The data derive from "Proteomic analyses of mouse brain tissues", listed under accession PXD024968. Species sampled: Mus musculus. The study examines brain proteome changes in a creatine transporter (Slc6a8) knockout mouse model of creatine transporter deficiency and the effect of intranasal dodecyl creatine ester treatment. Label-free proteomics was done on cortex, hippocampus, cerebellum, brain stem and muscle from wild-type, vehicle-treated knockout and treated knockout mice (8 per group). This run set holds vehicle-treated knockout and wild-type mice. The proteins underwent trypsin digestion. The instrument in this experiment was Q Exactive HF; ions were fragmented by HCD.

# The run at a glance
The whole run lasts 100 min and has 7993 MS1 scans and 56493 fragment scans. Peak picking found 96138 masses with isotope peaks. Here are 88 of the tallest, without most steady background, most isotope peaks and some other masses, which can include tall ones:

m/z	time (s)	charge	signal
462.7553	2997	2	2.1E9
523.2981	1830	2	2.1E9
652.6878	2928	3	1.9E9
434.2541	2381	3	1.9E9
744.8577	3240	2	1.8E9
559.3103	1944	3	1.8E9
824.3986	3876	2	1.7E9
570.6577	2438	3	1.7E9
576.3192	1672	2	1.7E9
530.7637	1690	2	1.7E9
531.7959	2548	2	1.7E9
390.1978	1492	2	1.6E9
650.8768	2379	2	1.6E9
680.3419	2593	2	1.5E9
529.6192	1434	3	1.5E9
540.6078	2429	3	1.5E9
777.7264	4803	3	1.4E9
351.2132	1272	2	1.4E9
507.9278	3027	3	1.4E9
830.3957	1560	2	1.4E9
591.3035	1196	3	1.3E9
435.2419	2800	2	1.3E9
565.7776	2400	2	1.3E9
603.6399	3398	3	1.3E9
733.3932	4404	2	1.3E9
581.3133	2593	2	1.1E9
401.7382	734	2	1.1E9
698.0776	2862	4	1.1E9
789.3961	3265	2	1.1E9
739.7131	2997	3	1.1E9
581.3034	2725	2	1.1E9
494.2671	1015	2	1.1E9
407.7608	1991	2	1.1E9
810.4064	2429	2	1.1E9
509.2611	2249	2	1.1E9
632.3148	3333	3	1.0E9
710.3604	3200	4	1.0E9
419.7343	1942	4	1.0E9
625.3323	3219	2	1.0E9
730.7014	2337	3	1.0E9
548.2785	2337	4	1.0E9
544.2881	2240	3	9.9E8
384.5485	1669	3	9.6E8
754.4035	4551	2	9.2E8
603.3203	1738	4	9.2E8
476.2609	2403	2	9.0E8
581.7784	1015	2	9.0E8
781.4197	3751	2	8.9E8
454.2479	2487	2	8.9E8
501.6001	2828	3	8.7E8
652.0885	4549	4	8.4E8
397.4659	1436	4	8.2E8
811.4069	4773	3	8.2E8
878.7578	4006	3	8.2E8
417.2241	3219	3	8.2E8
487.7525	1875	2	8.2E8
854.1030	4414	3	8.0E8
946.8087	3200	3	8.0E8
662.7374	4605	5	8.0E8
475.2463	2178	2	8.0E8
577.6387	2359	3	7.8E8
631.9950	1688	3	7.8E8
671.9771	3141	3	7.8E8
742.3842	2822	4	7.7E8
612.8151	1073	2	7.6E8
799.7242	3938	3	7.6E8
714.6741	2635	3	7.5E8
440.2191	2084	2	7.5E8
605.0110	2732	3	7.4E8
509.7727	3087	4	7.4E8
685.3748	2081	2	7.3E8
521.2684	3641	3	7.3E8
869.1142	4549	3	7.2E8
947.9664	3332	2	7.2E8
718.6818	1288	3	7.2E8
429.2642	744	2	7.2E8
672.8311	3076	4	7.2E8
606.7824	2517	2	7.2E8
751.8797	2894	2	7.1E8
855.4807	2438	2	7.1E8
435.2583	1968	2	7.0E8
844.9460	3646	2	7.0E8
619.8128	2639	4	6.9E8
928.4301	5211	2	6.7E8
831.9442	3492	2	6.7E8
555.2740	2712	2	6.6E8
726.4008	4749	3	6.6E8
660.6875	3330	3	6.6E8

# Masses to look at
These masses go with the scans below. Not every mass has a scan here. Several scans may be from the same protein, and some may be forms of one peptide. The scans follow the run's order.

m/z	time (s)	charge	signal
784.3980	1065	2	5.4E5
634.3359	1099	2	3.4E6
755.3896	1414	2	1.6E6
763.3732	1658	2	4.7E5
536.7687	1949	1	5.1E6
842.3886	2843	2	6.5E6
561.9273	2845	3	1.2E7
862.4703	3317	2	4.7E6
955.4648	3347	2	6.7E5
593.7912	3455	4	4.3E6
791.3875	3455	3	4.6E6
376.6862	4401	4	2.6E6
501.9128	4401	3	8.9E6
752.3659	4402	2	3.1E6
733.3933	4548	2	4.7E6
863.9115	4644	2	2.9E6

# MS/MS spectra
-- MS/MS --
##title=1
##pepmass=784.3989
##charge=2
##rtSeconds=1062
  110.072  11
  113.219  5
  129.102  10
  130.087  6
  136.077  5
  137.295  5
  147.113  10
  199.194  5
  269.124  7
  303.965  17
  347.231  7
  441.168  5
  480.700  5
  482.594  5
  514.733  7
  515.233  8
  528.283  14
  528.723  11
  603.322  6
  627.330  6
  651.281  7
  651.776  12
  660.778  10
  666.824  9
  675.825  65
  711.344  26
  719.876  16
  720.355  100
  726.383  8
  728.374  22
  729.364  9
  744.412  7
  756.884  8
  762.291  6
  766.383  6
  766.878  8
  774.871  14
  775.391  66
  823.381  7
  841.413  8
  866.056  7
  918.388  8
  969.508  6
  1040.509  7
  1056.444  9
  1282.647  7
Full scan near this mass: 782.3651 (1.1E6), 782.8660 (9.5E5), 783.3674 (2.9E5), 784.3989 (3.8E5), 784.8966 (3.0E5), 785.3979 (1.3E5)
Assignments: 775.39 is precursor-H2O 2+ | 675.83 is b(11) 2+ | 711.34 is b(12) 2+ | 719.88 is y(12) 2+ | 528.28 is b(4) | 129.10 is y(1)-H2O | 147.11 is y(1) | 666.82 is b(11)-H2O 2+ | 841.41 is b(7) | 1040.51 is y(9) | 1282.65 is y(11) | 269.12 is b(2)-NH3 | 969.51 is b(8) | 130.09 is y(1)-NH3
Call: ERIEAQNKPFDAK with a sodium ion in place of a proton (+21.982 Da) (unlocalised)
Confidence in the match: 90%
Protein: Myosin-4 (Myh4, Q5SX39) (or a close relative)

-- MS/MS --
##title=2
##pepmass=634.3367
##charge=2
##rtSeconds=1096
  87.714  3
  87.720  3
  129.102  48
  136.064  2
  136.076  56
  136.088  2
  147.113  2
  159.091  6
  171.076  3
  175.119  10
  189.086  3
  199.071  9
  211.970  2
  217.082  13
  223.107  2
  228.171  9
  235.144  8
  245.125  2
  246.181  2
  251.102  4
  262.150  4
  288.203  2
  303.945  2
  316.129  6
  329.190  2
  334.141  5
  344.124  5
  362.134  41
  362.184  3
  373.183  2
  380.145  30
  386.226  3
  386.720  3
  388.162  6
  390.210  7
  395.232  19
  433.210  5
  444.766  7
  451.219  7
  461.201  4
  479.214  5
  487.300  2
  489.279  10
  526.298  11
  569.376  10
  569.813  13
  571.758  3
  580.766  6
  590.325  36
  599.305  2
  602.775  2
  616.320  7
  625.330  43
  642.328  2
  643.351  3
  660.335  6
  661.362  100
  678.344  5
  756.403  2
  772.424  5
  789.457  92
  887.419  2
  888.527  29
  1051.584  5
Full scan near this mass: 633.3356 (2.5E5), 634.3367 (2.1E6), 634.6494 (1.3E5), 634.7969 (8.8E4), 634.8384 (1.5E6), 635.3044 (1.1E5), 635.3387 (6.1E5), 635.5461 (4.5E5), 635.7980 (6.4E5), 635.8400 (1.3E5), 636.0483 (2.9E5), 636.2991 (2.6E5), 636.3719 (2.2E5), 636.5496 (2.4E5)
Assignments: 661.36 is y(6) | 789.46 is y(7) | 136.08 is immonium Y | 625.33 is precursor-H2O 2+ | 362.13 is b(3)-H2O | 590.33 is y(5) | 380.15 is b(3) | 888.53 is y(8) | 395.23 is y(7) 2+ | 569.81 is y(10) 2+ | 217.08 is b(2) | 526.30 is y(9) 2+ | 489.28 is y(4) | 175.12 is y(1) | 228.17 is internal-VK | 199.07 is b(2)-H2O | 444.77 is y(8) 2+ | 390.21 is y(3) | 451.22 is a(4) | 660.34 is b(6)-H2O | 772.42 is y(7)-NH3 | 479.21 is b(4) | 1051.58 is y(9) | 678.34 is b(6) | 262.15 is y(2) | 461.20 is b(4)-H2O | 251.10 is internal-SY | 643.35 is y(6)-H2O | 386.23 is y(7)-H2O 2+ | 189.09 is a(2) | 386.72 is y(7)-NH3 2+ | 245.13 is y(2)-NH3 | 223.11 is internal-SY-CO | 373.18 is y(3)-NH3
Call: ESYVKATVQSR
Confidence in the match: 99%
Protein: Myosin-4 (Myh4, Q5SX39)

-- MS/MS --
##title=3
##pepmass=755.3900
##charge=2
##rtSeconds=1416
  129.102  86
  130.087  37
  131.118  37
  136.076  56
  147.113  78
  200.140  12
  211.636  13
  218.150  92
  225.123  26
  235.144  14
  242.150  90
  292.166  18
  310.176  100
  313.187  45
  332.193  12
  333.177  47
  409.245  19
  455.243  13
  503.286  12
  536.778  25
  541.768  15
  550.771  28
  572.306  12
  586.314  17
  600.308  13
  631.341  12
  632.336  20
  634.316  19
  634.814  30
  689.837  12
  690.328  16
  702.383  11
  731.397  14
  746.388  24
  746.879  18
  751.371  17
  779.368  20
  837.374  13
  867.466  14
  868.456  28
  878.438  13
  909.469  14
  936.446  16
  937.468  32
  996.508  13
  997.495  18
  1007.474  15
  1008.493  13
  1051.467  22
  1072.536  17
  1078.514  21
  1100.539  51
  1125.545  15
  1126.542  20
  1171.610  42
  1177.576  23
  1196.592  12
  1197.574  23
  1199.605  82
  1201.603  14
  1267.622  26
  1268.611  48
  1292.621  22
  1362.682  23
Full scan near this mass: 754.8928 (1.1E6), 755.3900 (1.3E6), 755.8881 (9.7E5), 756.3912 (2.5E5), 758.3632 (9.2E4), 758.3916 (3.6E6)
Assignments: 746.39 is precursor-H2O 2+ | 1078.51 is b(9) | 632.34 is y(5) | 1126.54 is y(9) isotope | 746.88 is precursor-NH3 2+ | 1125.55 is y(9) | 1007.47 is b(8) | 878.44 is b(7) | 503.29 is y(4)
Call: KQQHELNEAKER
Confidence in the match: 70%
Protein: a variant or close relative of Myosin-4 (Myh4, Q5SX39), if the peptide is right

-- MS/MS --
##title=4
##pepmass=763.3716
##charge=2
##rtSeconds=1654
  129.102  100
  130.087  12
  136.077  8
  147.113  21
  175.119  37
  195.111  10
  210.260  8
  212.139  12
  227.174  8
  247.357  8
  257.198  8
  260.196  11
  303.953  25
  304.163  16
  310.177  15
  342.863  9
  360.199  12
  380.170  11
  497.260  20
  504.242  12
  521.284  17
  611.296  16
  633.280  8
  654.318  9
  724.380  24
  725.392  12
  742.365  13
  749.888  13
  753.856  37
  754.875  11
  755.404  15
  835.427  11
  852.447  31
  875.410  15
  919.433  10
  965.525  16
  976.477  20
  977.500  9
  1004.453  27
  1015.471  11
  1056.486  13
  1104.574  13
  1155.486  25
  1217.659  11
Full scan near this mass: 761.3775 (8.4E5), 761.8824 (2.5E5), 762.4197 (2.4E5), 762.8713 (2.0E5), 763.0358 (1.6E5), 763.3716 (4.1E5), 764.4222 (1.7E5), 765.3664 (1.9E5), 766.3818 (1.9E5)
Assignments: 175.12 is y(1) | 1004.45 is y(8) | 304.16 is y(2) | 611.30 is b(10) 2+ | 875.41 is y(7) | 504.24 is y(4) | 633.28 is y(5)
Call: RVQHELEEAEER picked at isotope +1
Confidence in the match: 99%
Protein: a variant or close relative of Myosin-4 (Myh4, Q5SX39)

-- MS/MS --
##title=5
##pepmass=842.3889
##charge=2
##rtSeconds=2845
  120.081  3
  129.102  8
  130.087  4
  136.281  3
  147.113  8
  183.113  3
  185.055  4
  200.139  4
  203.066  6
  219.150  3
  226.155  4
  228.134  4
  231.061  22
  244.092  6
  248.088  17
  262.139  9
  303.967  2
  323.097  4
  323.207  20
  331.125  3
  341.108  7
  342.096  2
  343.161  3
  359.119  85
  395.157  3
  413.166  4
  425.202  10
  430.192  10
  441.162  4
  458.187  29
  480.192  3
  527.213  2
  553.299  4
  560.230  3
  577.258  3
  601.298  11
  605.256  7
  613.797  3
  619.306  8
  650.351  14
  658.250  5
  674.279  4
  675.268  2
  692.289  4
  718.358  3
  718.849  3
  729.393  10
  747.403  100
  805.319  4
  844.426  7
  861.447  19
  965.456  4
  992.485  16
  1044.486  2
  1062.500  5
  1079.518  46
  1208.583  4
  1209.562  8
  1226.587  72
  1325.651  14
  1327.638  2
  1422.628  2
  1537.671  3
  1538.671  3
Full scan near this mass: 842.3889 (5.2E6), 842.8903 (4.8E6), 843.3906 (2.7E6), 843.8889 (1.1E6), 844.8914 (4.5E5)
Assignments: 747.40 is y(6) | 359.12 is b(3) | 1226.59 is y(10) | 1079.52 is y(9) | 458.19 is b(4) | 231.06 is b(2) | 323.21 is internal-PPK | 861.45 is y(7) | 992.49 is y(8) | 1325.65 is y(11) | 650.35 is y(5) | 601.30 is internal-PPKYD | 425.20 is y(3) | 729.39 is y(6)-H2O | 430.19 is a(4) | 262.14 is y(2) | 129.10 is y(1)-H2O | 147.11 is y(1) | 1209.56 is y(10)-NH3 | 844.43 is y(7)-NH3 | 341.11 is b(3)-H2O | 605.26 is b(5) | 203.07 is a(2) | 244.09 is internal-DQ | 1062.50 is y(9)-NH3 | 1208.58 is y(10)-H2O | 200.14 is internal-QV-CO | 692.29 is b(6) | 228.13 is internal-QV | 226.16 is internal-PK | 130.09 is y(1)-NH3 | 441.16 is b(4)-NH3 | 553.30 is y(4) | 674.28 is b(6)-H2O | 805.32 is b(7)-H2O | 1538.67 is b(13) isotope | 343.16 is internal-DQV | 480.19 is internal-FSMN | 718.85 is y(12)-NH3 2+ | 331.13 is a(3) | 1537.67 is b(13) | 613.80 is y(10) 2+ | 577.26 is a(5) | 718.36 is y(12)-H2O 2+ | 120.08 is immonium F | 675.27 is b(6)-NH3 | 342.10 is b(3)-NH3 | 1422.63 is b(12)
Call: DDQVFSMNPPKYDK
Confidence in the match: 99%
Protein: Myosin-4 (Myh4, Q5SX39)

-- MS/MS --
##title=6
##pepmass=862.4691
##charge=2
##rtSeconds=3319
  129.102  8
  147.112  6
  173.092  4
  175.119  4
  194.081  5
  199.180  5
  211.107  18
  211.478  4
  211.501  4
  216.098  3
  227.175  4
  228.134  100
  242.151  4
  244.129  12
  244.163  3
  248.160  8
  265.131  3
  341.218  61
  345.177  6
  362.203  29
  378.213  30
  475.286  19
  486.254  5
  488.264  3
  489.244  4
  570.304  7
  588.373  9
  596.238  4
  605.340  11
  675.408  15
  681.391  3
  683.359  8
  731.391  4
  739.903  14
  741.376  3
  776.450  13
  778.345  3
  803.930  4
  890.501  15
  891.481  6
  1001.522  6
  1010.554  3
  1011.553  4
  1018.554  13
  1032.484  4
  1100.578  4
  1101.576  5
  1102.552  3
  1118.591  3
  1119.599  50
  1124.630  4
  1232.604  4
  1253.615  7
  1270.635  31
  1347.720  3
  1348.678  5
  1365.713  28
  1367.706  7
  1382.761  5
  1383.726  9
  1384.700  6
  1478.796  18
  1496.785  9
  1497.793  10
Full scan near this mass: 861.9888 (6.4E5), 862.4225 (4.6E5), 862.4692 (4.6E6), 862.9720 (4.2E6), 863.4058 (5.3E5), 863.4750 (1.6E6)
Assignments: 228.13 is b(2) | 341.22 is b(3) | 1270.64 is y(11) | 362.20 is y(3) | 1365.71 is y(12)-H2O | 475.29 is y(4) | 1478.80 is y(13)-H2O | 211.11 is b(2)-NH3 | 890.50 is y(8) | 675.41 is y(6) | 739.90 is y(13)-H2O 2+ | 776.45 is y(7) | 1018.55 is y(9) | 1497.79 is y(13) isotope | 1496.79 is y(13) | 588.37 is y(5) | 1383.73 is y(12) | 129.10 is y(1)-H2O | 248.16 is y(2) | 683.36 is y(12)-H2O 2+ | 1253.62 is y(11)-NH3 | 147.11 is y(1) | 1001.52 is y(9)-NH3 | 345.18 is y(3)-NH3 | 199.18 is internal-LL-CO | 227.18 is internal-LL | 242.15 is internal-QL | 803.93 is y(14)-H2O 2+ | 216.10 is internal-NT
Call: VQLLHS[+27.9949]QNTSLINTK
Confidence in the match: 85%
Protein: a variant or close relative of Myosin-4 (Myh4, Q5SX39)

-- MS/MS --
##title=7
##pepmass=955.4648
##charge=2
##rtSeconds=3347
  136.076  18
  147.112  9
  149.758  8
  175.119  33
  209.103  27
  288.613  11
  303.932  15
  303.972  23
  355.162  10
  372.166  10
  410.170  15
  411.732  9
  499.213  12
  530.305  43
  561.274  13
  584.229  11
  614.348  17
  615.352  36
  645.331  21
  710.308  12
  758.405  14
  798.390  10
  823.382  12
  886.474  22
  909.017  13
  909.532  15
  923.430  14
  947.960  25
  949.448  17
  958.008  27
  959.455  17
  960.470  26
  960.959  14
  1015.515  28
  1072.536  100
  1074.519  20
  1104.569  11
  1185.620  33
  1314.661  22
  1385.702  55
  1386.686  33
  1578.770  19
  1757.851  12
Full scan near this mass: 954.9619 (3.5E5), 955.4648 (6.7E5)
Assignments: 1072.54 is y(9) | 1385.70 is y(12) | 530.31 is y(4) | 175.12 is y(1) | 1185.62 is y(10) | 1015.52 is y(8) | 209.10 is b(2) | 886.47 is y(7) | 1314.66 is y(11) | 645.33 is y(5)
Call: HADTVAELGEQIDNLQR picked at isotope +1
Confidence in the match: 90%
Protein: a variant or close relative of Myosin-4 (Myh4, Q5SX39)

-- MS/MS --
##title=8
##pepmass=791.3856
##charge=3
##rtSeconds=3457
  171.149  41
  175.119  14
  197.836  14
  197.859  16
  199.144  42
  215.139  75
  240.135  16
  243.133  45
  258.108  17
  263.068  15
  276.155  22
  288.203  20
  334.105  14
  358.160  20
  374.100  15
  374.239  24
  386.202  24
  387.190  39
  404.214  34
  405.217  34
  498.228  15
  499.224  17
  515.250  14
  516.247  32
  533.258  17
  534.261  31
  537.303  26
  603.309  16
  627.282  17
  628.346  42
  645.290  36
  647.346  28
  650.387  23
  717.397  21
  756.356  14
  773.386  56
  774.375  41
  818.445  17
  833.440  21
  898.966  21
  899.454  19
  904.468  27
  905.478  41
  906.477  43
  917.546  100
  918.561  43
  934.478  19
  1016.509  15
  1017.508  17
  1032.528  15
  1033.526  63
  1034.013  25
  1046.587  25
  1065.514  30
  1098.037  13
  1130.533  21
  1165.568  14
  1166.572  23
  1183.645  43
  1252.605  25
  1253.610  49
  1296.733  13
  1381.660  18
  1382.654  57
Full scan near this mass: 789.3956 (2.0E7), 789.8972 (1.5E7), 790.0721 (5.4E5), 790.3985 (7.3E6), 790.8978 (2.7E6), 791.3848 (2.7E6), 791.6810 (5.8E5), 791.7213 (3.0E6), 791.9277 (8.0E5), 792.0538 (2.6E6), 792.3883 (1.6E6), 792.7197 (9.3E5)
Assignments: 917.55 is y(8) | 215.14 is a(2) | 243.13 is b(2) | 1183.65 is y(10) | 1065.51 is y(18) 2+ | 537.30 is y(4) | 1046.59 is y(9) | 374.24 is y(3) | 650.39 is y(5) | 898.97 is y(15) 2+ | 717.40 is y(12) 2+ | 833.44 is y(14) 2+ | 358.16 is b(3) | 934.48 is y(16) 2+ | 334.11 is internal-DM[+15.9949]A | 1296.73 is y(11)
Call: IEDM[+15.9949]AMMTHLHEPAVLYNLK
Confidence in the match: 98%
Protein: Myosin-4 (Myh4, Q5SX39) (or a close relative)

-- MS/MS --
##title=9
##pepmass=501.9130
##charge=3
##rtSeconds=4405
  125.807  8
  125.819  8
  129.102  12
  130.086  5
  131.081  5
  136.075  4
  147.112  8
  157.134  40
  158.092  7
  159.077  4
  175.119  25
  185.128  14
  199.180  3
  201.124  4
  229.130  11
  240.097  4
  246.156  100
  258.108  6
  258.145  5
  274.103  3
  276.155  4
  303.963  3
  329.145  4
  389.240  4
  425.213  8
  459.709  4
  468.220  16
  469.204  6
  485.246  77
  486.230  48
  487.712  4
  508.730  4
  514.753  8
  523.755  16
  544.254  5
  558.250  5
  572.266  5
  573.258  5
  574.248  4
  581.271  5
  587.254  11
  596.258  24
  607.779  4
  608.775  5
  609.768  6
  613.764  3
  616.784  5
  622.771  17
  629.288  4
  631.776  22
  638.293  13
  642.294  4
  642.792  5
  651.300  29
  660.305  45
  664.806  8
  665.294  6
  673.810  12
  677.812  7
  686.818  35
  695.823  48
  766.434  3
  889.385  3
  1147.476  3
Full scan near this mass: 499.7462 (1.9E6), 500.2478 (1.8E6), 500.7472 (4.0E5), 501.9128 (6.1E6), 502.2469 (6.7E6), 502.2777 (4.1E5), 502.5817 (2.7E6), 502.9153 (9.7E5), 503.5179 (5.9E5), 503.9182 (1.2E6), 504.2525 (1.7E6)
Assignments: 695.82 is y(12) 2+ | 660.31 is y(11) 2+ | 157.13 is a(2) | 686.82 is y(12)-H2O 2+ | 651.30 is y(11)-H2O 2+ | 185.13 is b(2) | 129.10 is y(1)-H2O | 147.11 is y(1) | 581.27 is y(9) 2+ | 572.27 is y(9)-H2O 2+ | 616.78 is y(10) 2+ | 258.15 is y(2)-H2O | 130.09 is y(1)-NH3 | 276.16 is y(2) | 389.24 is y(3) | 136.08 is immonium Y | 607.78 is y(10)-H2O 2+ | 766.43 is y(6)
Call: LASADIETYLLEK, carrying a calcium ion in place of two protons (+37.947 Da) at an undetermined site
Confidence in the match: 90%
Protein: Myosin-4 (Myh4, Q5SX39) (or a close relative)

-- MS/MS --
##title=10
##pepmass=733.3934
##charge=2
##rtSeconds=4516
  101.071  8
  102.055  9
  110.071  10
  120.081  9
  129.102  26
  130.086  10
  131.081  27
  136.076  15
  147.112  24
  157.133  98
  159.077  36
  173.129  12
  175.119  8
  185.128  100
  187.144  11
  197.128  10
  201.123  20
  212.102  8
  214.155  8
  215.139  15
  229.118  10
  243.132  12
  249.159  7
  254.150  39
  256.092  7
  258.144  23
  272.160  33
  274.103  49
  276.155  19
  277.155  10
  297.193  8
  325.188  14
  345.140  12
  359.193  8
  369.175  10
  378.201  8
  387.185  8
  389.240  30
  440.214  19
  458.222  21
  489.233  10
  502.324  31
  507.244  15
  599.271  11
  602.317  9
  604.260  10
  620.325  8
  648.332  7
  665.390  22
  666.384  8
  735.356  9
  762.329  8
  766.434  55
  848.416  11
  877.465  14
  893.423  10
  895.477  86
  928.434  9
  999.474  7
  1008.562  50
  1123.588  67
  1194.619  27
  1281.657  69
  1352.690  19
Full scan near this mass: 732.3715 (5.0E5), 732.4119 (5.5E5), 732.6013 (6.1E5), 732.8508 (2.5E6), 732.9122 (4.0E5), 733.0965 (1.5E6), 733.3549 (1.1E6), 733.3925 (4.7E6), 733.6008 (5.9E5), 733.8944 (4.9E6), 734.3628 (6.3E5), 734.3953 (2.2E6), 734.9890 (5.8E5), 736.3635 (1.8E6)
Relative to scan 9, the neutral mass is about 37.94 Da lighter. The peaks in common include that scan's b(2), y(1), y(2), y(3) and y(6).
Assignments: 185.13 is b(2) | 157.13 is a(2) | 895.48 is y(7) | 1281.66 is y(11) | 1123.59 is y(9) | 766.43 is y(6) | 1008.56 is y(8) | 274.10 is internal-SAD | 254.15 is b(3)-H2O | 159.08 is internal-AS | 272.16 is b(3) | 502.32 is y(4) | 389.24 is y(3) | 1194.62 is y(10) | 131.08 is internal-AS-CO | 129.10 is y(1)-H2O | 147.11 is y(1) | 258.14 is y(2)-H2O | 665.39 is y(5) | 458.22 is b(5) | 201.12 is internal-DI-CO | 276.16 is y(2) | 1352.69 is y(12) | 440.21 is b(5)-H2O | 215.14 is internal-IE-CO | 507.24 is internal-IETY | 136.08 is immonium Y | 325.19 is b(4)-H2O | 877.47 is y(7)-H2O | 243.13 is internal-IE | 345.14 is internal-ASAD | 277.16 is internal-YL | 130.09 is y(1)-NH3 | 229.12 is internal-DI | 102.06 is immonium E | 387.19 is internal-SADI | 378.20 is internal-TYL | 256.09 is internal-SAD-H2O | 249.16 is internal-YL-CO
Call: LASADIETYLLEK
Confidence in the match: 99%
Protein: Myosin-4 (Myh4, Q5SX39) (or a close relative)

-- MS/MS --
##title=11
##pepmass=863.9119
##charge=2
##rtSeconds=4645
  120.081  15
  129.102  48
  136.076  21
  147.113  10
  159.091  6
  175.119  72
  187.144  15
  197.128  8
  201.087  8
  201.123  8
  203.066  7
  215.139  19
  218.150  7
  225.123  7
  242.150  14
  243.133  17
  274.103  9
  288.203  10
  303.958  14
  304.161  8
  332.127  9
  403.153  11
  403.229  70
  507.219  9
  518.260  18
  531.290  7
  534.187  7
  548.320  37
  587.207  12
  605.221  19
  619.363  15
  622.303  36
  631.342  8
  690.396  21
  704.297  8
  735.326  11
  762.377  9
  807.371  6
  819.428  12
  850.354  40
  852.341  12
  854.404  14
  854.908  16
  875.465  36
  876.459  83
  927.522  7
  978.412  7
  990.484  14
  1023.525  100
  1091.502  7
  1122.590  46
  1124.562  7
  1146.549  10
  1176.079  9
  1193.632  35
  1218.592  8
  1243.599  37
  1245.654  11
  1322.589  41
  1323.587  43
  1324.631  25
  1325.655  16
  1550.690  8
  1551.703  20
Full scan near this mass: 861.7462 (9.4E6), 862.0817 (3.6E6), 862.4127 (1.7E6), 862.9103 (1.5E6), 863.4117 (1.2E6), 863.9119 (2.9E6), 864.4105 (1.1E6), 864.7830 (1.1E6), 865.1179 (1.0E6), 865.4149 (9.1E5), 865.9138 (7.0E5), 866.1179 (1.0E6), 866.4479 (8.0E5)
Assignments: 1023.53 is y(9) | 876.46 is y(8) | 175.12 is y(1) | 1122.59 is y(10) | 548.32 is y(4) | 1193.63 is y(11) | 136.08 is immonium Y | 690.40 is y(6) | 605.22 is b(6) | 854.91 is precursor-H2O 2+ | 619.36 is y(5) | 120.08 is immonium F | 587.21 is b(6)-H2O | 819.43 is y(7) | 403.15 is b(4) | 288.20 is y(2) | 274.10 is b(3) | 332.13 is internal-AEM | 704.30 is b(7) | 201.09 is internal-AE | 531.29 is y(4)-NH3 | 534.19 is b(5) | 203.07 is b(2)
Call: SDAEMAVFGEAAPYLR
Confidence in the match: 99%
Protein: Myosin-4 (Myh4, Q5SX39) (or a close relative)

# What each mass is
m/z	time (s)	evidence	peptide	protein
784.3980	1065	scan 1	ERIEAQNKPFDAK plus a sodium ion in place of a proton (+21.982 Da), site not determined	Myh4 (or a close relative)
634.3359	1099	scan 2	ESYVKATVQSR	Myh4
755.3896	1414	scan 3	KQQHELNEAKER (uncertain)	a variant or close relative of Myh4, if the peptide is right
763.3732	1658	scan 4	RVQHELEEAEER picked at isotope +1	a variant or close relative of Myh4
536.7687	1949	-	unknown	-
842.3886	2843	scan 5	DDQVFSMNPPKYDK	Myh4
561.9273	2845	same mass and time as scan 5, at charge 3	DDQVFSMNPPKYDK	Myh4
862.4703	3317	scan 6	VQLLHS[+27.9949]QNTSLINTK	a variant or close relative of Myh4
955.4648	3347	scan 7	HADTVAELGEQIDNLQR picked at isotope +1	a variant or close relative of Myh4
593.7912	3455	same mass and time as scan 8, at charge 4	IEDM[+15.9949]AMMTHLHEPAVLYNLK	Myh4 (or a close relative)
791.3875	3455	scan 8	IEDM[+15.9949]AMMTHLHEPAVLYNLK	Myh4 (or a close relative)
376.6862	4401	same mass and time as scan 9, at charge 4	LASADIETYLLEK and a calcium ion in place of two protons (+37.947 Da), position not fixed by the fragments	Myh4 (or a close relative)
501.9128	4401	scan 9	LASADIETYLLEK, carrying a calcium ion in place of two protons (+37.947 Da) at an undetermined site	Myh4 (or a close relative)
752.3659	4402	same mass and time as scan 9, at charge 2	LASADIETYLLEK with a calcium ion in place of two protons (+37.947 Da); the site is not settled	Myh4 (or a close relative)
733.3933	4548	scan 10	LASADIETYLLEK	Myh4 (or a close relative)
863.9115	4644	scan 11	SDAEMAVFGEAAPYLR	Myh4 (or a close relative)

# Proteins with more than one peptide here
- Scans 1, 2, 4, 5, 6, 7, 8, 9, 10 and 11: 9 peptides of Myosin-4 (Myh4, Q5SX39) or of its close relatives. Scan 3 may belong here too.